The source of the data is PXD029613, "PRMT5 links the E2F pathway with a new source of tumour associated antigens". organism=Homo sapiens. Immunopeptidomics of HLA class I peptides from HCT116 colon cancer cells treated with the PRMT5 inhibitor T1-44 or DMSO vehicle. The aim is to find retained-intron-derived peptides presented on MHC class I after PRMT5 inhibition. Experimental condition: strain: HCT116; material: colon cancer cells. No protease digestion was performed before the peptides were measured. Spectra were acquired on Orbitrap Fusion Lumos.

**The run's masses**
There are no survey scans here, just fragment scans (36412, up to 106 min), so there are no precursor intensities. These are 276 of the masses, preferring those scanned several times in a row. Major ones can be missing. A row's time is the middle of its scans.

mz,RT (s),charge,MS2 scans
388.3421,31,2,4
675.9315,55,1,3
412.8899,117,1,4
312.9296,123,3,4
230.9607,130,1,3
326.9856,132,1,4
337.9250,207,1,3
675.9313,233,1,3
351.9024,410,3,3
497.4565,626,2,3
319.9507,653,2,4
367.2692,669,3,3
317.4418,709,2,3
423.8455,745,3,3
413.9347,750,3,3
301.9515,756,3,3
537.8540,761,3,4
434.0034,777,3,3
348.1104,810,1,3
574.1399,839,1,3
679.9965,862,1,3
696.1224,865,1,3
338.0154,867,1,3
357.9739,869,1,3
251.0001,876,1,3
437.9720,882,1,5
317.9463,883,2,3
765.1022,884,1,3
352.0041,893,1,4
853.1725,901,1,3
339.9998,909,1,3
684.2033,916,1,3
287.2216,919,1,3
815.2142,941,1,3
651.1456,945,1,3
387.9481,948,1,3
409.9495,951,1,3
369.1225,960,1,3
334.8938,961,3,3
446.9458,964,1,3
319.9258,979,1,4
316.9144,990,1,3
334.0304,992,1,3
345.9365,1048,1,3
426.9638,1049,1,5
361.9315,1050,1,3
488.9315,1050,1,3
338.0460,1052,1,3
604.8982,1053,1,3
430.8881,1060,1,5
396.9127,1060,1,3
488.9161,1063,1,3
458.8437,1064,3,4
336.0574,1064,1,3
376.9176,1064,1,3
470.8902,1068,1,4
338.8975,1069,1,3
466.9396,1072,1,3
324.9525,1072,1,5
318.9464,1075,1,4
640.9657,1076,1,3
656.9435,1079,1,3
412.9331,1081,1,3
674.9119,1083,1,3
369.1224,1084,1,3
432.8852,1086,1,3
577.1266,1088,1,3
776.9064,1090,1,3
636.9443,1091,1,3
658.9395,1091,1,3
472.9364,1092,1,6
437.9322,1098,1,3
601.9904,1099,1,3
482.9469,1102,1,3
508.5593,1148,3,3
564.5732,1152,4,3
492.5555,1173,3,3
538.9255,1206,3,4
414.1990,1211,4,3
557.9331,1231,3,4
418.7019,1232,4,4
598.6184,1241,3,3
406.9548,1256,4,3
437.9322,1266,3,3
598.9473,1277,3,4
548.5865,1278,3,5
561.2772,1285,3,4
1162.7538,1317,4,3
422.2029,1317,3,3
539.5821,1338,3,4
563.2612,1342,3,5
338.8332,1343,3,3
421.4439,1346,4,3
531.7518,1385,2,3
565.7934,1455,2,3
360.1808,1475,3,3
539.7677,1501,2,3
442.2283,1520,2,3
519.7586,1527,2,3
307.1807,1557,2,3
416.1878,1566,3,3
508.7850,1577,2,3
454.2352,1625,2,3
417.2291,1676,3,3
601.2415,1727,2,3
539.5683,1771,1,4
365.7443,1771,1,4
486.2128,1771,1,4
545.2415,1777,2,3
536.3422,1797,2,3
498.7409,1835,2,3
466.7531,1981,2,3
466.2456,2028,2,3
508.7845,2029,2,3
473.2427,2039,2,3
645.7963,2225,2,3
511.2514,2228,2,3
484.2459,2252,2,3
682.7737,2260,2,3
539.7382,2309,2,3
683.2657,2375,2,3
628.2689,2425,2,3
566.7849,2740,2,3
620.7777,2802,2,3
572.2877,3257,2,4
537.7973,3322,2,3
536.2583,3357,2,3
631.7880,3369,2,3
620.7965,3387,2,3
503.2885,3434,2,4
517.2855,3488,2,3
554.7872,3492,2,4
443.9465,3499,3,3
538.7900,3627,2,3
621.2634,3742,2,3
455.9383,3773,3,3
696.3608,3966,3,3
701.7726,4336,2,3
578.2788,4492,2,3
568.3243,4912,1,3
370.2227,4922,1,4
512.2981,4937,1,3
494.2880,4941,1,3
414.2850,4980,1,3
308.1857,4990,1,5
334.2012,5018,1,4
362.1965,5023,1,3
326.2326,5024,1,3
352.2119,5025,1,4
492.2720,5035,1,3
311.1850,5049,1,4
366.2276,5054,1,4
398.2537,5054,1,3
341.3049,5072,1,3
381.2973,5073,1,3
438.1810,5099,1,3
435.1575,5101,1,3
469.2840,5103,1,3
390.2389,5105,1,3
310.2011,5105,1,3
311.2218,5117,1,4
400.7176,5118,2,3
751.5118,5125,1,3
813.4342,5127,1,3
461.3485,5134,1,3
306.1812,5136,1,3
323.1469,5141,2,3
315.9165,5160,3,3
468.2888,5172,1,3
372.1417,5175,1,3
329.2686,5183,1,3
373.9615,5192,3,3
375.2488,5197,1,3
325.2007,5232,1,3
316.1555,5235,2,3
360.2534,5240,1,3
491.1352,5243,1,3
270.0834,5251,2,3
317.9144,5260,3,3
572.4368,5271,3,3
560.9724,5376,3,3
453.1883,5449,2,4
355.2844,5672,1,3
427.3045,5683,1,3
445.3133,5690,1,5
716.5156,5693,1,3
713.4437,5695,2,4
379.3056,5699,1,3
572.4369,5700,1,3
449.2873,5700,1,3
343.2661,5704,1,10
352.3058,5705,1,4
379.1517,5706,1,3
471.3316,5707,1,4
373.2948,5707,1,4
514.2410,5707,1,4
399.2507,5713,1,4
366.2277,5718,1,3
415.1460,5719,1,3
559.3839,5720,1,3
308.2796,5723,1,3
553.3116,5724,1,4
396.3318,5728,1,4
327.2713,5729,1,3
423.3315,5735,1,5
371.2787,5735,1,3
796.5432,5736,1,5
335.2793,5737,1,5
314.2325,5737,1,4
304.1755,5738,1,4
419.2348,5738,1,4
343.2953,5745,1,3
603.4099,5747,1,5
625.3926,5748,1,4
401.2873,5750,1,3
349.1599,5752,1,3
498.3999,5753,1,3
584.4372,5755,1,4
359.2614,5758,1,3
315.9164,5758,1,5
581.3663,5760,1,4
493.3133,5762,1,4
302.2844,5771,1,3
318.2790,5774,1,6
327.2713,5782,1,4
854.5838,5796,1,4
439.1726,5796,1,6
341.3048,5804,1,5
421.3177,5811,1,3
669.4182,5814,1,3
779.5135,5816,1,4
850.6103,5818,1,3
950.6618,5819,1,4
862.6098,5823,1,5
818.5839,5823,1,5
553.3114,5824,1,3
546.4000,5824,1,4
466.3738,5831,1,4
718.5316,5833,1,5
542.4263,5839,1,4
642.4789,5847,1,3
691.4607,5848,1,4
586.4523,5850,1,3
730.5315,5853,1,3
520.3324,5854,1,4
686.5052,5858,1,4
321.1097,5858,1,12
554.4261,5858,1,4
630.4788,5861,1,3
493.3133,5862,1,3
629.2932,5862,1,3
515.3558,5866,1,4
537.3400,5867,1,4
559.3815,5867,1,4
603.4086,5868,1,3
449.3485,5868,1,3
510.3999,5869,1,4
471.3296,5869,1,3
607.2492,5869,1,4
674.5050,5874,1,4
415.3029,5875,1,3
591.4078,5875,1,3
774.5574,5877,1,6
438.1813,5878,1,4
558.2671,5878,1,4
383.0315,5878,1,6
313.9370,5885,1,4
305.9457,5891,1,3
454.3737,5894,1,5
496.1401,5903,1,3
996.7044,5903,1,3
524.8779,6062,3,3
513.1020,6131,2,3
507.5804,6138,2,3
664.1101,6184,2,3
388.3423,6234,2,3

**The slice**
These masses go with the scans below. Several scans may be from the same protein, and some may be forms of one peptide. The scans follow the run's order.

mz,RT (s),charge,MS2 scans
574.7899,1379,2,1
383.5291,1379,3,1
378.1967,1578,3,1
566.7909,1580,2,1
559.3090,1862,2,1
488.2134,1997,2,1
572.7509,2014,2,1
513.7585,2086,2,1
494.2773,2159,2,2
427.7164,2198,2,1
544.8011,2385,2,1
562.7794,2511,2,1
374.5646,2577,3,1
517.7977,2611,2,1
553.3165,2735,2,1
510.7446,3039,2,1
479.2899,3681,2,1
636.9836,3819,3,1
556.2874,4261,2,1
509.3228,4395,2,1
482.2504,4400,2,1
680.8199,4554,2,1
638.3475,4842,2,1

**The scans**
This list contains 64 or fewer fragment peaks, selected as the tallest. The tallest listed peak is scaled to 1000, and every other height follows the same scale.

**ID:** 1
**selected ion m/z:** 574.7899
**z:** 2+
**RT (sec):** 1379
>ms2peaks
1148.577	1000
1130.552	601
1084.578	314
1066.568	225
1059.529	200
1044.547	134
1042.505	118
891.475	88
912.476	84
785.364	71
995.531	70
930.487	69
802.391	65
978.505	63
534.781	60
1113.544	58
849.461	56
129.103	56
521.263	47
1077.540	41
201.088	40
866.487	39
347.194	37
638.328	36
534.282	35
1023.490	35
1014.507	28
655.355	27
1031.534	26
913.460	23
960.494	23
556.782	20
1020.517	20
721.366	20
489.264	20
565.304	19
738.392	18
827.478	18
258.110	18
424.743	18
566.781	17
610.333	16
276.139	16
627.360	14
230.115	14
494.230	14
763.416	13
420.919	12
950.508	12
Interpreted peaks: 201.088 -> y2-H2O+, 230.115 -> a2+, 258.110 -> b2+, 347.194 -> y3+, 494.230 -> y4+, 521.263 -> b8-H2O++, 627.360 -> a5+, 638.328 -> b5-NH3+, 655.355 -> b5+, 738.392 -> b6-CH4SO+, 763.416 -> y6+, 785.364 -> b6-NH3+, 802.391 -> b6+, 827.478 -> y7-CH4SO+, 866.487 -> b7-CH4SO+, 891.475 -> y7+, 912.476 -> b7-H2O+, 913.460 -> b7-NH3+, 930.487 -> b7+, 995.531 -> b8-CH4SO+, 1020.517 -> y8+, 1031.534 -> a8+, 1042.505 -> b8-NH3+, 1059.529 -> b8+, 1148.577 -> prec+
Peptide call: QEQRIM[Oxidation]KEA
Confidence in the match: 99%
Lower-ranked matches: none
Protein: DDB1- and CUL4-associated factor 13 (DCAF13, Q9NV06)

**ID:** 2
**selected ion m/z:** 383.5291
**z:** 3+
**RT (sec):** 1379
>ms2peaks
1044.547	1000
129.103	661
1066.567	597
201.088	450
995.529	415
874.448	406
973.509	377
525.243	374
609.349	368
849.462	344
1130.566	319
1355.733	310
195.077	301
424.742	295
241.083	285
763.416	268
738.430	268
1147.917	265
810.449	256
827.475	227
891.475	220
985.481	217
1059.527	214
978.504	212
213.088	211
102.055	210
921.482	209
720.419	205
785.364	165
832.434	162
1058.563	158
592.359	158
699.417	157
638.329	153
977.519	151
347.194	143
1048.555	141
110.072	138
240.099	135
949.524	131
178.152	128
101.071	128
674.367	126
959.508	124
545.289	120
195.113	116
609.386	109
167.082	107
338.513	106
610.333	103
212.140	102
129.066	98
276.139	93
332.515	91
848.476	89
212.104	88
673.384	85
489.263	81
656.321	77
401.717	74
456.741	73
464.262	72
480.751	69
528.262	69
The same neutral mass as scan 1, in a different charge state and at about the same time. Shared peaks include that scan's b8+, y3+, y6+ and y7+.
Interpreted peaks: 101.071 -> a1+, 102.055 -> E immonium, 201.088 -> y2-H2O+, 240.099 -> b2-H2O+, 241.083 -> b2-NH3+, 347.194 -> y3+, 456.741 -> b7-H2O++, 525.243 -> b4-NH3+, 545.289 -> int QRIM[Oxidation], 638.329 -> b5-NH3+, 699.417 -> y6-CH4SO+, 763.416 -> y6+, 785.364 -> b6-NH3+, 827.475 -> y7-CH4SO+, 874.448 -> y7-NH3+, 891.475 -> y7+, 995.529 -> b8-CH4SO+, 1059.527 -> b8+
Peptide call: QEQRIM[Oxidation]KEA
Confidence in the match: 99%
Lower-ranked matches: none
Protein: DDB1- and CUL4-associated factor 13 (DCAF13, Q9NV06)

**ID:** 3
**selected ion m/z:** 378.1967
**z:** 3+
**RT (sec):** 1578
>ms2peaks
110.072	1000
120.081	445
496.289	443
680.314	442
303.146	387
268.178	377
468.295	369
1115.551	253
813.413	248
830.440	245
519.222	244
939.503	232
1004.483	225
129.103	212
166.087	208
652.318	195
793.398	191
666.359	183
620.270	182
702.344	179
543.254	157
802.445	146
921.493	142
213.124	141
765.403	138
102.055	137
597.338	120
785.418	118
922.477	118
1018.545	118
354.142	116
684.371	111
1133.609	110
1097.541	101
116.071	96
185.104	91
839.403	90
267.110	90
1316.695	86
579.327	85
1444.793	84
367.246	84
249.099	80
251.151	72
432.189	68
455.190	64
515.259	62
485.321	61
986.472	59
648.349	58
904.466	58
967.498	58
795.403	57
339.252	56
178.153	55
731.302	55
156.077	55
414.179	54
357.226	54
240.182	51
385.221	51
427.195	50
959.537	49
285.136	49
Interpreted peaks: 102.055 -> E immonium, 110.072 -> H immonium, 120.081 -> F immonium, 166.087 -> y1+, 249.099 -> int EH-H2O, 267.110 -> int EH, 268.178 -> b2-NH3+, 285.136 -> y2-H2O+, 303.146 -> y2+, 354.142 -> int SEH, 367.246 -> b3-NH3+, 385.221 -> int RVE, 414.179 -> y3-H2O+, 432.189 -> y3+, 455.190 -> int TSEH, 496.289 -> b4-NH3+, 519.222 -> y4+, 597.338 -> b5-NH3+, 620.270 -> y5+, 684.371 -> b6-NH3+, 731.302 -> y6-H2O+, 802.445 -> a7+, 813.413 -> b7-NH3+, 830.440 -> b7+, 939.503 -> a8+, 967.498 -> b8+, 986.472 -> y8-H2O+, 1004.483 -> y8+
Peptide call: KRVETSEHF
Confidence in the match: 99%
Lower-ranked matches: none
Protein: Lamina-associated polypeptide 2, isoforms beta/gamma (TMPO, P42167)

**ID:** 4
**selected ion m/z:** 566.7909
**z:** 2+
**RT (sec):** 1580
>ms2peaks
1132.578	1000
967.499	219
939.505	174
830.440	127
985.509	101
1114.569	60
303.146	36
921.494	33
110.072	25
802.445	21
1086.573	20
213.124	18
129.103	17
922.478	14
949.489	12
The same neutral mass as scan 3, at another charge and at about the same time. Shared peaks include scan 3's b7+, b8+ and y2+.
Interpreted peaks: 110.072 -> H immonium, 303.146 -> y2+, 802.445 -> a7+, 830.440 -> b7+, 939.505 -> a8+, 949.489 -> b8-H2O+, 967.499 -> b8+, 1132.578 -> prec+
Peptide call: KRVETSEHF
Confidence in the match: 90%
Lower-ranked matches: none
Protein: Lamina-associated polypeptide 2, isoforms beta/gamma (TMPO, P42167)

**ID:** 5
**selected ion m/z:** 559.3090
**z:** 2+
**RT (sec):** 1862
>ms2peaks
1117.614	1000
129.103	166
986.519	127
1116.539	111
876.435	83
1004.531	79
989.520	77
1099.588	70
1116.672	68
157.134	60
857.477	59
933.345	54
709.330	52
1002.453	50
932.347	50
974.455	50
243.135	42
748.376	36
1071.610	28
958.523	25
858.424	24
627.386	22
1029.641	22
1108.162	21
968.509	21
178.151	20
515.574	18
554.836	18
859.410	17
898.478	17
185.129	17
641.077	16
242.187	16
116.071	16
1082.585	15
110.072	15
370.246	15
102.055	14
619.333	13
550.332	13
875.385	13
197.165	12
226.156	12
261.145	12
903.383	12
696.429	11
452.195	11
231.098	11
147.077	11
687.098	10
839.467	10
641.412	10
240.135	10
Interpreted peaks: 102.055 -> E immonium, 242.187 -> b2+, 243.135 -> y2-H2O+, 261.145 -> y2+, 370.246 -> b3+, 619.333 -> y5+, 627.386 -> b5+, 748.376 -> y6+, 839.467 -> b7-H2O+, 857.477 -> b7+, 858.424 -> y7-H2O+, 859.410 -> y7-NH3+, 876.435 -> y7+, 958.523 -> a8+, 968.509 -> b8-H2O+, 986.519 -> b8+, 989.520 -> y8+, 1117.614 -> prec+
Peptide call: KLQEKTEEL
Confidence in the match: 99%
Lower-ranked matches: none
Protein: Unconventional myosin-Vc (MYO5C, Q9NQX4)

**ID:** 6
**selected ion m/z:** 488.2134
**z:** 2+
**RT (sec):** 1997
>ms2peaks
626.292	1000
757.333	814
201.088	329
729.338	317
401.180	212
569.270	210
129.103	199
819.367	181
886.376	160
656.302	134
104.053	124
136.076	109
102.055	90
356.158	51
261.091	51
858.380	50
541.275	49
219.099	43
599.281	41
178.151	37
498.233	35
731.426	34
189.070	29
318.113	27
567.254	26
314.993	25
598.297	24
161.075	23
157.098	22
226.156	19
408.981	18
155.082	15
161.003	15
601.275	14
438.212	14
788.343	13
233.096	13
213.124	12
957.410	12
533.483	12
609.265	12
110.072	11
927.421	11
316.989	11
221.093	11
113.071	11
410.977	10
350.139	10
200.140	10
Interpreted peaks: 102.055 -> E immonium, 104.053 -> M immonium, 161.075 -> int GM-CO, 189.070 -> int GM, 201.088 -> y2-H2O+, 219.099 -> y2+, 233.096 -> int ME-CO, 261.091 -> int ME, 318.113 -> int GME, 350.139 -> y3+, 401.180 -> b3+, 498.233 -> b4+, 541.275 -> a5+, 569.270 -> b5+, 598.297 -> a6+, 609.265 -> b6-NH3+, 626.292 -> b6+, 729.338 -> a7+, 757.333 -> b7+, 858.380 -> a8+, 886.376 -> b8+
Peptide call: REDPAGMEA
Confidence in the match: 99%
Lower-ranked matches: none
Protein: SH2 domain-containing protein 3A (SH2D3A, Q9BRG2)

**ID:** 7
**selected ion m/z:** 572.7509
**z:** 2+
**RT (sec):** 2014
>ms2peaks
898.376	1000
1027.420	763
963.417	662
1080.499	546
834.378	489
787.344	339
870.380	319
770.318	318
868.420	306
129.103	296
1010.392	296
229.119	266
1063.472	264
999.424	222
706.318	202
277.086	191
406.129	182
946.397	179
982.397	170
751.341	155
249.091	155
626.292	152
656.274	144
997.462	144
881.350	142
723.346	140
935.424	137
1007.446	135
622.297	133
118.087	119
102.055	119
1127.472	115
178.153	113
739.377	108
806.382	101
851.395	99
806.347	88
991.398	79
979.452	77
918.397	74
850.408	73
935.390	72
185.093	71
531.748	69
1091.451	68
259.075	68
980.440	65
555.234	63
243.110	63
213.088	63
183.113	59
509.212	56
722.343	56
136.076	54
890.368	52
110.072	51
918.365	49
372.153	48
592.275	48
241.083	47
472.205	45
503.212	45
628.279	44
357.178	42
Interpreted peaks: 102.055 -> E immonium, 110.072 -> H immonium, 118.087 -> y1+, 213.088 -> b2-CH4SO+, 229.119 -> y2-H2O+, 243.110 -> int NQ, 249.091 -> a2+, 259.075 -> b2-H2O+, 277.086 -> b2+, 357.178 -> y3-H2O+, 372.153 -> int NQE, 406.129 -> b3+, 472.205 -> y4-NH3+, 509.212 -> int HNQE, 592.275 -> b5-CH4SO+, 626.292 -> y5+, 628.279 -> a5+, 656.274 -> b5+, 706.318 -> b6-CH4SO+, 722.343 -> y6-NH3+, 739.377 -> y6+, 770.318 -> b6+, 834.378 -> b7-CH4SO+, 850.408 -> y7-H2O+, 851.395 -> y7-NH3+, 868.420 -> y7+, 870.380 -> a7+, 881.350 -> b7-NH3+, 898.376 -> b7+, 963.417 -> b8-CH4SO+, 979.452 -> y8-H2O+, 980.440 -> y8-NH3+, 997.462 -> y8+, 999.424 -> a8+, 1010.392 -> b8-NH3+, 1027.420 -> b8+
Peptide call: M[Oxidation]EELHNQEV
Confidence in the match: 99%
Lower-ranked matches: none
Protein: Non-POU domain-containing octamer-binding protein (NONO, Q15233)

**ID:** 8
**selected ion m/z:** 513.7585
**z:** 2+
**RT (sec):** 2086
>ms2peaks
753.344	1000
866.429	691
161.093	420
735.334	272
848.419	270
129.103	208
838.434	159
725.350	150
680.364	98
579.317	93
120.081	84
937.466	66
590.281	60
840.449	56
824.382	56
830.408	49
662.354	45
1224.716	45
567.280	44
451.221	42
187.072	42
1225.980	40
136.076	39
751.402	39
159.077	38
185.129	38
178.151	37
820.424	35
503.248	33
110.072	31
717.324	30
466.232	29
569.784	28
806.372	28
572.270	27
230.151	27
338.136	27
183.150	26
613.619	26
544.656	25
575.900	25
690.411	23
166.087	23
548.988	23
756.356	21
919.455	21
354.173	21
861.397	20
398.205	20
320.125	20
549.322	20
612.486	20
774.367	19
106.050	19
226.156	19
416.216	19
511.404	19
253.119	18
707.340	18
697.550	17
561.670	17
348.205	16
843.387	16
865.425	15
Interpreted peaks: 136.076 -> Y immonium, 159.077 -> a2+, 161.093 -> y2+, 185.129 -> int IA, 187.072 -> b2+, 230.151 -> int TK, 320.125 -> int SSY-H2O, 338.136 -> int SSY, 398.205 -> b4-H2O+, 416.216 -> b4+, 451.221 -> int SSYI, 466.232 -> int KSSY, 503.248 -> b5+, 572.270 -> b6-H2O+, 590.281 -> b6+, 725.350 -> a7+, 735.334 -> b7-H2O+, 753.344 -> b7+, 838.434 -> a8+, 840.449 -> y8+, 848.419 -> b8-H2O+, 866.429 -> b8+, 919.455 -> b9-H2O+, 937.466 -> b9+
Peptide call: GETKSSYIAA
Confidence in the match: 99%
Lower-ranked matches: none
Protein: tRNA (guanine(27)-N(2))-dimethyltransferase (TRMT1L, Q7Z2T5)

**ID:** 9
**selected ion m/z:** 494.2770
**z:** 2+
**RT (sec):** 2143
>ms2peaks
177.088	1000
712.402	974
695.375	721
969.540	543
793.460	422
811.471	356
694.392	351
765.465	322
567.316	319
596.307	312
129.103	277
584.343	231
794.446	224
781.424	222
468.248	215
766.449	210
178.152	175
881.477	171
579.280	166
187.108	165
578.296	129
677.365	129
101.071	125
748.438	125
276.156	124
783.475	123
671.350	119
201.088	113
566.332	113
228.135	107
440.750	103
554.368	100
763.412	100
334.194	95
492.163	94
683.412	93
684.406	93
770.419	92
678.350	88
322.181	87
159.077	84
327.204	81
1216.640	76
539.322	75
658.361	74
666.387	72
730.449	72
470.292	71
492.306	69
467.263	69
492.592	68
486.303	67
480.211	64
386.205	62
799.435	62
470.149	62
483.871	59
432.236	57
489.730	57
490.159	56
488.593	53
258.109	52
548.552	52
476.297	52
Interpreted peaks: 101.071 -> a1+, 159.077 -> y2-H2O+, 177.088 -> y2+, 187.108 -> int VS, 228.135 -> int VQ, 258.109 -> b2+, 276.156 -> y3+, 327.204 -> int VVQ, 386.205 -> b3+, 440.750 -> b8-H2O++, 467.263 -> b4-H2O+, 468.248 -> b4-NH3+, 566.332 -> b5-H2O+, 567.316 -> b5-NH3+, 584.343 -> b5+, 684.406 -> a6+, 694.392 -> b6-H2O+, 695.375 -> b6-NH3+, 712.402 -> b6+, 730.449 -> y7+, 783.475 -> a7+, 793.460 -> b7-H2O+, 794.446 -> b7-NH3+, 811.471 -> b7+, 881.477 -> b8-NH3+
Peptide call: QEKVVQVSA
Confidence in the match: 99%
Lower-ranked matches: none
Protein: Regulator of chromosome condensation (RCC1, P18754)

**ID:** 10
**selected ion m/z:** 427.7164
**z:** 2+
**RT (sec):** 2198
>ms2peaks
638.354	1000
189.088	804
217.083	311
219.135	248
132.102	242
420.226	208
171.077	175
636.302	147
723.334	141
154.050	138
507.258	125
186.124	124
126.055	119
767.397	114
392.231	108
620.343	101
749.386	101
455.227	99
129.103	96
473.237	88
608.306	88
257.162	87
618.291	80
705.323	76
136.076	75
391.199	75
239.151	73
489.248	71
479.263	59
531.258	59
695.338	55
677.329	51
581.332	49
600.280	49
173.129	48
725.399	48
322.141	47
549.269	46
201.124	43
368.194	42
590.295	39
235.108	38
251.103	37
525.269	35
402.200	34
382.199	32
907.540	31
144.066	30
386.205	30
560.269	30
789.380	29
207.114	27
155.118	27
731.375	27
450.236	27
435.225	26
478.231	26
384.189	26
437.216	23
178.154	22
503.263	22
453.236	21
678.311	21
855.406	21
Interpreted peaks: 132.102 -> y1+, 136.076 -> Y immonium, 186.124 -> int GK, 189.088 -> a2+, 201.124 -> y2-H2O+, 207.114 -> int AY-CO, 217.083 -> b2+, 219.135 -> y2+, 235.108 -> int AY, 251.103 -> int YS, 257.162 -> int GKA, 322.141 -> int AYS, 382.199 -> y3+, 384.189 -> b4-H2O+, 386.205 -> int EGKA, 402.200 -> b4+, 420.226 -> int GKAY, 435.225 -> y4-H2O+, 450.236 -> int KAYS, 453.236 -> y4+, 455.227 -> b5-H2O+, 473.237 -> b5+, 581.332 -> y5+, 608.306 -> a6+, 618.291 -> b6-H2O+, 620.343 -> y6-H2O+, 636.302 -> b6+, 638.354 -> y6+, 695.338 -> a7+, 705.323 -> b7-H2O+, 723.334 -> b7+, 749.386 -> y7-H2O+, 767.397 -> y7+
Peptide call: SEGKAYSL
Confidence in the match: 99%
Lower-ranked matches: none
Protein: Regulator of chromosome condensation (RCC1, P18754)

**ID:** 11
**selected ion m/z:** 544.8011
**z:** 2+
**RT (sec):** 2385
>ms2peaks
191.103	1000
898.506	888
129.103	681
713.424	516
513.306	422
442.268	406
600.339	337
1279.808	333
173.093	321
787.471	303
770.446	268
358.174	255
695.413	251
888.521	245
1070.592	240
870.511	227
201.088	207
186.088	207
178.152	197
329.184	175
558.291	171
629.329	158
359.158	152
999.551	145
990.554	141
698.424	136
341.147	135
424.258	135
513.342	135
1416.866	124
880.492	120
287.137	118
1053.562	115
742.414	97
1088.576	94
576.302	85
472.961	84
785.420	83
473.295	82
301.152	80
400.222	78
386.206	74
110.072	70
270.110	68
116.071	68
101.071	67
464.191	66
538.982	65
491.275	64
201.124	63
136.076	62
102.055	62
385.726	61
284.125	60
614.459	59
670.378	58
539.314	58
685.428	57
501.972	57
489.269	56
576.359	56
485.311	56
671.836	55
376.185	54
Interpreted peaks: 101.071 -> Q immonium, 102.055 -> E immonium, 173.093 -> a2+, 186.088 -> int GQ, 191.103 -> y2+, 201.088 -> b2+, 201.124 -> int SI, 287.137 -> int GQT, 301.152 -> y3-H2O+, 329.184 -> b3+, 358.174 -> y4-H2O+, 359.158 -> y4-NH3+, 376.185 -> y4+, 385.726 -> b8++, 386.206 -> int SIGQ, 400.222 -> int IGQT, 424.258 -> b4-H2O+, 442.268 -> b4+, 485.311 -> a5+, 489.269 -> y5+, 491.275 -> b10-H2O++, 513.306 -> b5+, 558.291 -> y6-H2O+, 576.302 -> y6+, 600.339 -> b6+, 629.329 -> y7-H2O+, 685.428 -> a7+, 695.413 -> b7-H2O+, 713.424 -> b7+, 742.414 -> y8-H2O+, 770.446 -> b8+, 870.511 -> y9-H2O+, 880.492 -> b9-H2O+, 888.521 -> y9+, 898.506 -> b9+, 999.551 -> b10+
Peptide call: AEKIASIGQTA
Confidence in the match: 99%
Lower-ranked matches: none
Protein: Aftiphilin (AFTPH, Q6ULP2)

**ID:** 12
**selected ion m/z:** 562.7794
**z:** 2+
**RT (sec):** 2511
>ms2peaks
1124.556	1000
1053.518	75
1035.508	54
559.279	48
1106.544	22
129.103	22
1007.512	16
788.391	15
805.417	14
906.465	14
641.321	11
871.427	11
Interpreted peaks: 559.279 -> b4+, 641.321 -> b5-NH3+, 788.391 -> b6-NH3+, 805.417 -> b6+, 906.465 -> b7+, 1007.512 -> a8+, 1035.508 -> b8+, 1124.556 -> prec+
Peptide call: RRMDVFTEA
Confidence in the match: 90%
Lower-ranked matches: none
Protein: Conserved oligomeric Golgi complex subunit 8 (COG8, Q96MW5)

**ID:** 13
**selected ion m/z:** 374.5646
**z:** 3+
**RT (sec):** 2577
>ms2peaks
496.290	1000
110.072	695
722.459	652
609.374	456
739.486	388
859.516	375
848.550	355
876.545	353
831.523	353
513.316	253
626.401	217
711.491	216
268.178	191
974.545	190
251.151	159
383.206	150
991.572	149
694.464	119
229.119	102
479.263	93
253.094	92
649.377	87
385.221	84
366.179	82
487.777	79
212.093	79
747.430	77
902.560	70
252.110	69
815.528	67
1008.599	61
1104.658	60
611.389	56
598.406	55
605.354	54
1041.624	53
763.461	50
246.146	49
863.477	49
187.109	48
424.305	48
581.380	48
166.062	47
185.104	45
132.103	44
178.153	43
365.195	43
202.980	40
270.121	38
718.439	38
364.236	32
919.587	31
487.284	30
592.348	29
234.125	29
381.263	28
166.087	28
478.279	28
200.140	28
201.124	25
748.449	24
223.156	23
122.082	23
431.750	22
Interpreted peaks: 110.072 -> H immonium, 132.103 -> y1+, 223.156 -> int IH-CO, 229.119 -> y2-NH3+, 246.146 -> y2+, 251.151 -> int IH, 252.110 -> int HN, 268.178 -> b2-NH3+, 364.236 -> int IIH, 365.195 -> y3-H2O+, 366.179 -> y3-NH3+, 381.263 -> b3-NH3+, 383.206 -> y3+, 385.221 -> int RID, 478.279 -> y4-H2O+, 479.263 -> y4-NH3+, 487.284 -> b8-NH3++, 496.290 -> y4+, 513.316 -> b4+, 592.348 -> y5-NH3+, 598.406 -> a5+, 609.374 -> y5+, 626.401 -> b5+, 711.491 -> a6+, 722.459 -> b6-NH3+, 739.486 -> b6+, 848.550 -> a7+, 859.516 -> b7-NH3+, 876.545 -> b7+
Peptide call: KRIDIIHNL
Confidence in the match: 99%
Lower-ranked matches: none
Protein: YEATS domain-containing protein 2 (YEATS2, Q9ULM3)

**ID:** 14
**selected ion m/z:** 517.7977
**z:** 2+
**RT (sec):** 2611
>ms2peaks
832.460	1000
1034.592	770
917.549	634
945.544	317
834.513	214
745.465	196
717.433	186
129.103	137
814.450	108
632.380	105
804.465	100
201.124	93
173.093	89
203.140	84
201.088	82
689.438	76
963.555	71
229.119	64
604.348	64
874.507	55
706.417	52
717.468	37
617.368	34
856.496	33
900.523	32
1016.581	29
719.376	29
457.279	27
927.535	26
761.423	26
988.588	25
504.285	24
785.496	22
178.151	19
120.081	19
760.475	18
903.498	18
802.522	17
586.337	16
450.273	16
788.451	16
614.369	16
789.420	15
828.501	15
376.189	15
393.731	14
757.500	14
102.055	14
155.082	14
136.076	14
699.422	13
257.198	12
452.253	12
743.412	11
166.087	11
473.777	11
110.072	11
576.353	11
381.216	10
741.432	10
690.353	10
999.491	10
Interpreted peaks: 102.055 -> E immonium, 120.081 -> F immonium, 173.093 -> a2+, 201.088 -> b2+, 201.124 -> int ID-CO, 203.140 -> y2+, 229.119 -> int ID, 257.198 -> int KK, 376.189 -> int FID, 457.279 -> b4+, 504.285 -> int KFID, 576.353 -> a5+, 586.337 -> b5-H2O+, 604.348 -> b5+, 689.438 -> a6+, 699.422 -> b6-H2O+, 706.417 -> y6+, 717.433 -> b6+, 804.465 -> a7+, 814.450 -> b7-H2O+, 832.460 -> b7+, 834.513 -> y7+, 917.549 -> a8+, 927.535 -> b8-H2O+, 945.544 -> b8+, 963.555 -> y8+, 1034.592 -> prec+
Peptide call: AEKKFIDIA
Confidence in the match: 99%
Lower-ranked matches: none
Protein: DnaJ homolog subfamily C member 3 (DNAJC3, Q13217)

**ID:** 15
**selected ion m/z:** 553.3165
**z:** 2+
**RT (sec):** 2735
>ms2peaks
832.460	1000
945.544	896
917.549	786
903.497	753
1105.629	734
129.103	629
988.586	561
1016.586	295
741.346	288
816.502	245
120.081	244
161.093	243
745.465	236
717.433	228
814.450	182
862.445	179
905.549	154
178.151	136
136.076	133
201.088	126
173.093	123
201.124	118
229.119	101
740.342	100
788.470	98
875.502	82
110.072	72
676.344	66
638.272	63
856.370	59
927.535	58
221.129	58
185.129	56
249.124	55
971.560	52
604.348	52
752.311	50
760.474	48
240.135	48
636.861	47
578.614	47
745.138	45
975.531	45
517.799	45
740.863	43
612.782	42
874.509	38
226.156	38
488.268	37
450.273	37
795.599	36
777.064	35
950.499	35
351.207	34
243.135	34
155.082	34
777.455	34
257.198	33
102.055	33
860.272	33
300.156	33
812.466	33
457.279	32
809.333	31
Compared with scan 14, this peptide measures about 71.04 Da heavier. Shared peaks include that scan's b2+, b4+, b5+, b6+, b7+ and b8+. Shifted by that mass: scan 14's y6+ to 777.455 (y7+ here), y7+ to 905.549 (y8+ here).
Interpreted peaks: 102.055 -> E immonium, 120.081 -> F immonium, 161.093 -> y2+, 173.093 -> a2+, 201.088 -> b2+, 300.156 -> int DIA, 457.279 -> b4+, 517.799 -> y9++, 604.348 -> b5+, 717.433 -> b6+, 777.455 -> y7+, 814.450 -> b7-H2O+, 832.460 -> b7+, 905.549 -> y8+, 917.549 -> a8+, 927.535 -> b8-H2O+, 945.544 -> b8+, 988.586 -> a9+, 1016.586 -> b9+, 1105.629 -> prec+
Peptide call: AEKKFIDIAA
Confidence in the match: 99%
Lower-ranked matches: none
Protein: DnaJ homolog subfamily C member 3 (DNAJC3, Q13217)

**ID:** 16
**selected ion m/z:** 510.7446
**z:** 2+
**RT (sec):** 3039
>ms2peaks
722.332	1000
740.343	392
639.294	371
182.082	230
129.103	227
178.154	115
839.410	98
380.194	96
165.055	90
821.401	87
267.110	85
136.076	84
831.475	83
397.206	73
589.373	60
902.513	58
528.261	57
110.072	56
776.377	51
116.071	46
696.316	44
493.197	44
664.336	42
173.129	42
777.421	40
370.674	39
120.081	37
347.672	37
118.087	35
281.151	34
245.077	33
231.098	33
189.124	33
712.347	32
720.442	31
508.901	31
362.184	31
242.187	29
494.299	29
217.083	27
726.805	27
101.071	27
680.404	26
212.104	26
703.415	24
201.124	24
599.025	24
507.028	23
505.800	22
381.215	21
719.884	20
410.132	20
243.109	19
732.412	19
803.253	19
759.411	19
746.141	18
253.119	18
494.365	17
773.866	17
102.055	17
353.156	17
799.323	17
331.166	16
Interpreted peaks: 101.071 -> Q immonium, 102.055 -> E immonium, 110.072 -> H immonium, 136.076 -> Y immonium, 173.129 -> int TV-CO, 182.082 -> y1+, 201.124 -> int TV, 267.110 -> b2+, 281.151 -> y2+, 362.184 -> b3-H2O+, 370.674 -> b6++, 380.194 -> b3+, 639.294 -> b5+, 712.347 -> a6+, 722.332 -> b6-H2O+, 740.343 -> b6+, 821.401 -> b7-H2O+, 839.410 -> b7+
Peptide call: HELMQTVY
Confidence in the match: 98%
Lower-ranked matches: none
Protein: TBC1 domain family member 30 (TBC1D30, Q9Y2I9)

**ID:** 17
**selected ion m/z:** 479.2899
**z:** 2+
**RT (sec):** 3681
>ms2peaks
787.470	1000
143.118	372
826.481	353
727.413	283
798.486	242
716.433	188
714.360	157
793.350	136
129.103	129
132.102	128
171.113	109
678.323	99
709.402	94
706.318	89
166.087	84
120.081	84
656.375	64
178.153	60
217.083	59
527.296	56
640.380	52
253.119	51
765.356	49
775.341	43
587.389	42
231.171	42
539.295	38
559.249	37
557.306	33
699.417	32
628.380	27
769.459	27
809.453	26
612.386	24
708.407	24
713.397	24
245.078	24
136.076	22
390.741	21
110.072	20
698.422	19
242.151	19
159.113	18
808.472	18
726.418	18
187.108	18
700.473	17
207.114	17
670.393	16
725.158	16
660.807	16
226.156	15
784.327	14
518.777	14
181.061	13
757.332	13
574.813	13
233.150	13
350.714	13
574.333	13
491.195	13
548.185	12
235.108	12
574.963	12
Interpreted peaks: 132.102 -> y1+, 143.118 -> a2+, 159.113 -> int SV-CO, 171.113 -> b2+, 187.108 -> int SV, 231.171 -> y2+, 242.151 -> b3+, 527.296 -> b5+, 587.389 -> y5+, 612.386 -> a6+, 640.380 -> b6+, 698.422 -> y6-H2O+, 699.417 -> a7+, 709.402 -> b7-H2O+, 716.433 -> y6+, 727.413 -> b7+, 769.459 -> y7-H2O+, 787.470 -> y7+, 798.486 -> a8+, 808.472 -> b8-H2O+, 809.453 -> b8-NH3+, 826.481 -> b8+
Peptide call: GLAERISVL
Confidence in the match: 99%
Lower-ranked matches: none
Protein: Serine/threonine-protein kinase D2 (PRKD2, Q9BZL6)

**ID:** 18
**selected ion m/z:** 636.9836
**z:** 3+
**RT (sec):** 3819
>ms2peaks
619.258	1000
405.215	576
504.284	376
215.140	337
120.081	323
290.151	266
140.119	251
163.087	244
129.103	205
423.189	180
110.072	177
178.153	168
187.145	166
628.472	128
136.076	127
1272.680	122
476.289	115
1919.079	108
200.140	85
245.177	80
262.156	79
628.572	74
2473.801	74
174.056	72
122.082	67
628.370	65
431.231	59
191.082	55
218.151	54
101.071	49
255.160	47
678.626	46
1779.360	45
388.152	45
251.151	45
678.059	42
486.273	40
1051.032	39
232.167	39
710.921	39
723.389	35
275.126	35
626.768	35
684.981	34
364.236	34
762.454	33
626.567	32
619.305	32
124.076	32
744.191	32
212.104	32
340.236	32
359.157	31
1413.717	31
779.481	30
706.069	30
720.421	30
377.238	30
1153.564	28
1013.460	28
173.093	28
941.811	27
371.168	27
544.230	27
Interpreted peaks: nothing assigned
Peptide call: unknown

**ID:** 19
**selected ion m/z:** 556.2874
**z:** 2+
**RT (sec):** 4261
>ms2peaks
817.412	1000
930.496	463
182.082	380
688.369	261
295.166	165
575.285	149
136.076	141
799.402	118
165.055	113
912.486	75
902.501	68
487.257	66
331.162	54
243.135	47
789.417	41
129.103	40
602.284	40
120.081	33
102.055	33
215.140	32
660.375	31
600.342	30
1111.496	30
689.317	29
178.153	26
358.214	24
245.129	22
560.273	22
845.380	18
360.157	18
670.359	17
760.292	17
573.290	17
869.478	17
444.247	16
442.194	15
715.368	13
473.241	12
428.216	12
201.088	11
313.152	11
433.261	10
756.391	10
Interpreted peaks: 102.055 -> E immonium, 120.081 -> F immonium, 136.076 -> Y immonium, 182.082 -> y1+, 215.140 -> int LE-CO, 243.135 -> int LE, 245.129 -> int PF, 295.166 -> y2+, 313.152 -> b3-H2O+, 331.162 -> b3+, 358.214 -> int PFL, 360.157 -> int DPF, 428.216 -> b4+, 473.241 -> int DPFL, 487.257 -> int PFLE, 575.285 -> b5+, 600.342 -> int PFLEL, 660.375 -> a6+, 670.359 -> b6-H2O+, 688.369 -> b6+, 789.417 -> a7+, 799.402 -> b7-H2O+, 817.412 -> b7+, 902.501 -> a8+, 912.486 -> b8-H2O+, 930.496 -> b8+
Peptide call: KSDPFLELY
Confidence in the match: 99%
Lower-ranked matches: none
Protein: Copine-7 (CPNE7, Q9UBL6)

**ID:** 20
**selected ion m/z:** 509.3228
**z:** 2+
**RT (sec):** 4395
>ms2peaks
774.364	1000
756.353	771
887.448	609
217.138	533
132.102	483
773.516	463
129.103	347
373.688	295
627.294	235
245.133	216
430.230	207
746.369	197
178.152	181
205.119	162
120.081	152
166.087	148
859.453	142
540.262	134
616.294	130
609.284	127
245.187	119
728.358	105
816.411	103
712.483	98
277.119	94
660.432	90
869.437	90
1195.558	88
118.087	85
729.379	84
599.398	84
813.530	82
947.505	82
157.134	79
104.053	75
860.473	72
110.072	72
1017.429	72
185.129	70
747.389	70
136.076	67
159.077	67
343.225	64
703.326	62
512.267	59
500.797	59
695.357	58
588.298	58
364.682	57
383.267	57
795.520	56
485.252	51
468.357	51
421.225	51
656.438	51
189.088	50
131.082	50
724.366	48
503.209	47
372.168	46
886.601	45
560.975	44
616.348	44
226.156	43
Interpreted peaks: 104.053 -> M immonium, 118.087 -> y1+, 205.119 -> y2+, 217.138 -> a2+, 245.133 -> b2+, 468.357 -> int IIKL, 599.398 -> b5+, 660.432 -> y6+, 712.483 -> b6+, 773.516 -> y7+, 795.520 -> b7-H2O+, 813.530 -> b7+, 886.601 -> y8+
Peptide call: MIIKLITSV
Confidence in the match: 99%
Lower-ranked matches: none
Protein: Glycogen phosphorylase, liver form (PYGL, P06737)

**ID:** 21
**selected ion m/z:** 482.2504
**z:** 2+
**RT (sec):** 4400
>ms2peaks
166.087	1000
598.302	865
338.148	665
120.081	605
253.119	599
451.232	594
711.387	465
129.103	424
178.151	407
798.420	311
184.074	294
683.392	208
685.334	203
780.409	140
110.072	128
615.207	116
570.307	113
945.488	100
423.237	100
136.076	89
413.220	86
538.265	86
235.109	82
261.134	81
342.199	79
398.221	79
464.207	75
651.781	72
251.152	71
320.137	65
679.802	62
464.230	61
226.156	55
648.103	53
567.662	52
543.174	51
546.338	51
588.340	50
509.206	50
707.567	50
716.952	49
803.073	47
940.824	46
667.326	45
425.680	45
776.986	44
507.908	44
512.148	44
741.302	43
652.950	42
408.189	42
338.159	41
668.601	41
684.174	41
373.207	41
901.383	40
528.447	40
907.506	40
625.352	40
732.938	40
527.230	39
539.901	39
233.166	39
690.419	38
Interpreted peaks: 110.072 -> H immonium, 120.081 -> F immonium, 166.087 -> y1+, 235.109 -> y2-H2O+, 251.152 -> int HI, 253.119 -> y2+, 320.137 -> b3-H2O+, 338.148 -> b3+, 373.207 -> y6-H2O++, 398.221 -> int HIF, 423.237 -> a4+, 451.232 -> b4+, 570.307 -> a5+, 598.302 -> b5+, 683.392 -> a6+, 711.387 -> b6+, 780.409 -> b7-H2O+, 798.420 -> b7+
Peptide call: AEHIFLSF
Confidence in the match: 99%
Lower-ranked matches: none
Protein: Exportin-4 (XPO4, Q9C0E2)

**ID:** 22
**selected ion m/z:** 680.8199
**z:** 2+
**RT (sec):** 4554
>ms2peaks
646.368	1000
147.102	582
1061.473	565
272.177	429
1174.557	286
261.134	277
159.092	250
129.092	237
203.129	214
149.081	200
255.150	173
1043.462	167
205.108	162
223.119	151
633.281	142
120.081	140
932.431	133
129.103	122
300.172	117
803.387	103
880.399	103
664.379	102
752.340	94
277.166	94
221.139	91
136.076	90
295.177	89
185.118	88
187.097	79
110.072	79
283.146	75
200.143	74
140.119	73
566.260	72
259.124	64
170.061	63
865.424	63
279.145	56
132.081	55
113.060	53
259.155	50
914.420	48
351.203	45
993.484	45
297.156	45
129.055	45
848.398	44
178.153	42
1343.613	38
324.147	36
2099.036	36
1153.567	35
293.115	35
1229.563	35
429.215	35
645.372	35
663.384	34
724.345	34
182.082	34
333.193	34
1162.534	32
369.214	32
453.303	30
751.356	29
Interpreted peaks: 110.072 -> H immonium, 136.076 -> Y immonium, 159.092 -> W immonium, 182.082 -> y1+, 272.177 -> a2+, 293.115 -> y2-NH3+, 300.172 -> b2+, 429.215 -> b3+, 633.281 -> y4+, 803.387 -> y6+, 865.424 -> b7+, 914.420 -> y7-H2O+, 932.431 -> y7+, 1043.462 -> y8-H2O+, 1061.473 -> y8+, 1162.534 -> b9-NH3+, 1174.557 -> y9+
Peptide call: WLEEGIHWQY
Confidence in the match: 99%
Lower-ranked matches: none
Protein: Protein phosphatase 1 regulatory subunit 15B (PPP1R15B, Q5SWA1)

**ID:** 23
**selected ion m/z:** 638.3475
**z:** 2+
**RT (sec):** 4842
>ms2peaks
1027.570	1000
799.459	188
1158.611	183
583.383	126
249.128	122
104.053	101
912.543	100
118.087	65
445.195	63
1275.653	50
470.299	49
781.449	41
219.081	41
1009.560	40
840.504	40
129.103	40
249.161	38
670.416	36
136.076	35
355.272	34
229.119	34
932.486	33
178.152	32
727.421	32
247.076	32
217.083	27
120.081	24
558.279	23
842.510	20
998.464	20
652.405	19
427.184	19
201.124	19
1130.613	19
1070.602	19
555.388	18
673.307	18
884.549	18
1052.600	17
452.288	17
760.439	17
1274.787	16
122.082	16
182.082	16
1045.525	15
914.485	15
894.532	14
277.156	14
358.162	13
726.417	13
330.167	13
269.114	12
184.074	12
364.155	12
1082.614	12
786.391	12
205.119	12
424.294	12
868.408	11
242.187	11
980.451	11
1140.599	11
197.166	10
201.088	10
Interpreted peaks: 104.053 -> M immonium, 118.087 -> y1+, 201.124 -> int IS, 217.083 -> int SE, 219.081 -> int DM-CO, 229.119 -> int LD, 242.187 -> b2+, 247.076 -> int DM, 249.128 -> y2+, 330.167 -> int ISE, 355.272 -> b3+, 358.162 -> int ELD, 364.155 -> y3+, 445.195 -> int DISE, 452.288 -> b4-H2O+, 470.299 -> b4+, 555.388 -> a5+, 583.383 -> b5+, 652.405 -> b6-H2O+, 670.416 -> b6+, 781.449 -> b7-H2O+, 799.459 -> b7+, 884.549 -> a8+, 894.532 -> b8-H2O+, 912.543 -> b8+, 1009.560 -> b9-H2O+, 1027.570 -> b9+, 1130.613 -> a10+, 1140.599 -> b10-H2O+, 1158.611 -> b10+
Peptide call: KLLDISELDMV
Confidence in the match: 99%
Lower-ranked matches: none
Protein: Negative elongation factor A (NELFA, Q9H3P2)

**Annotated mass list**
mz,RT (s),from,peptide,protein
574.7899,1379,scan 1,QEQRIM[Oxidation]KEA,DCAF13
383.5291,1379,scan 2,QEQRIM[Oxidation]KEA,DCAF13
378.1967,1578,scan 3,KRVETSEHF,TMPO
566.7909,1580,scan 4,KRVETSEHF,TMPO
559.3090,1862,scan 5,KLQEKTEEL,MYO5C
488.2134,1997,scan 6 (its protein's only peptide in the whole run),REDPAGMEA,SH2D3A (rests on one peptide)
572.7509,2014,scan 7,M[Oxidation]EELHNQEV,NONO
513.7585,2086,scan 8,GETKSSYIAA,TRMT1L
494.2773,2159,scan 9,QEKVVQVSA,RCC1
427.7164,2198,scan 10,SEGKAYSL,RCC1
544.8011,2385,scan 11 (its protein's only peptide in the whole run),AEKIASIGQTA,AFTPH (rests on one peptide)
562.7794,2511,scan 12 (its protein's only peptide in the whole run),RRMDVFTEA,COG8 (rests on one peptide)
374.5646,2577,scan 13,KRIDIIHNL,YEATS2
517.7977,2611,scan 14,AEKKFIDIA,DNAJC3
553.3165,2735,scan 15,AEKKFIDIAA,DNAJC3
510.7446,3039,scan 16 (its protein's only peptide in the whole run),HELMQTVY,TBC1D30 (rests on one peptide)
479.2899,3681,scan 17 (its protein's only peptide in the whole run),GLAERISVL,PRKD2 (rests on one peptide)
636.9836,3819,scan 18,unassigned,-
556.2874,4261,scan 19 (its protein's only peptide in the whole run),KSDPFLELY,CPNE7 (rests on one peptide)
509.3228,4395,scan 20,MIIKLITSV,PYGL
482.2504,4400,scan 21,AEHIFLSF,XPO4
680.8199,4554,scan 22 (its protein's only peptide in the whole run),WLEEGIHWQY,PPP1R15B (rests on one peptide)
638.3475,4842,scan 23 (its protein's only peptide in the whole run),KLLDISELDMV,NELFA (rests on one peptide)

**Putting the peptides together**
- Scans 9 and 10: 2 peptides of Regulator of chromosome condensation (RCC1, P18754). These scans cover residues 118-126 and 311-318 of its 421 residues.
- Scans 14 and 15: 2 peptides of DnaJ homolog subfamily C member 3 (DNAJC3, Q13217). These scans cover residues 435-444 of its 504 residues.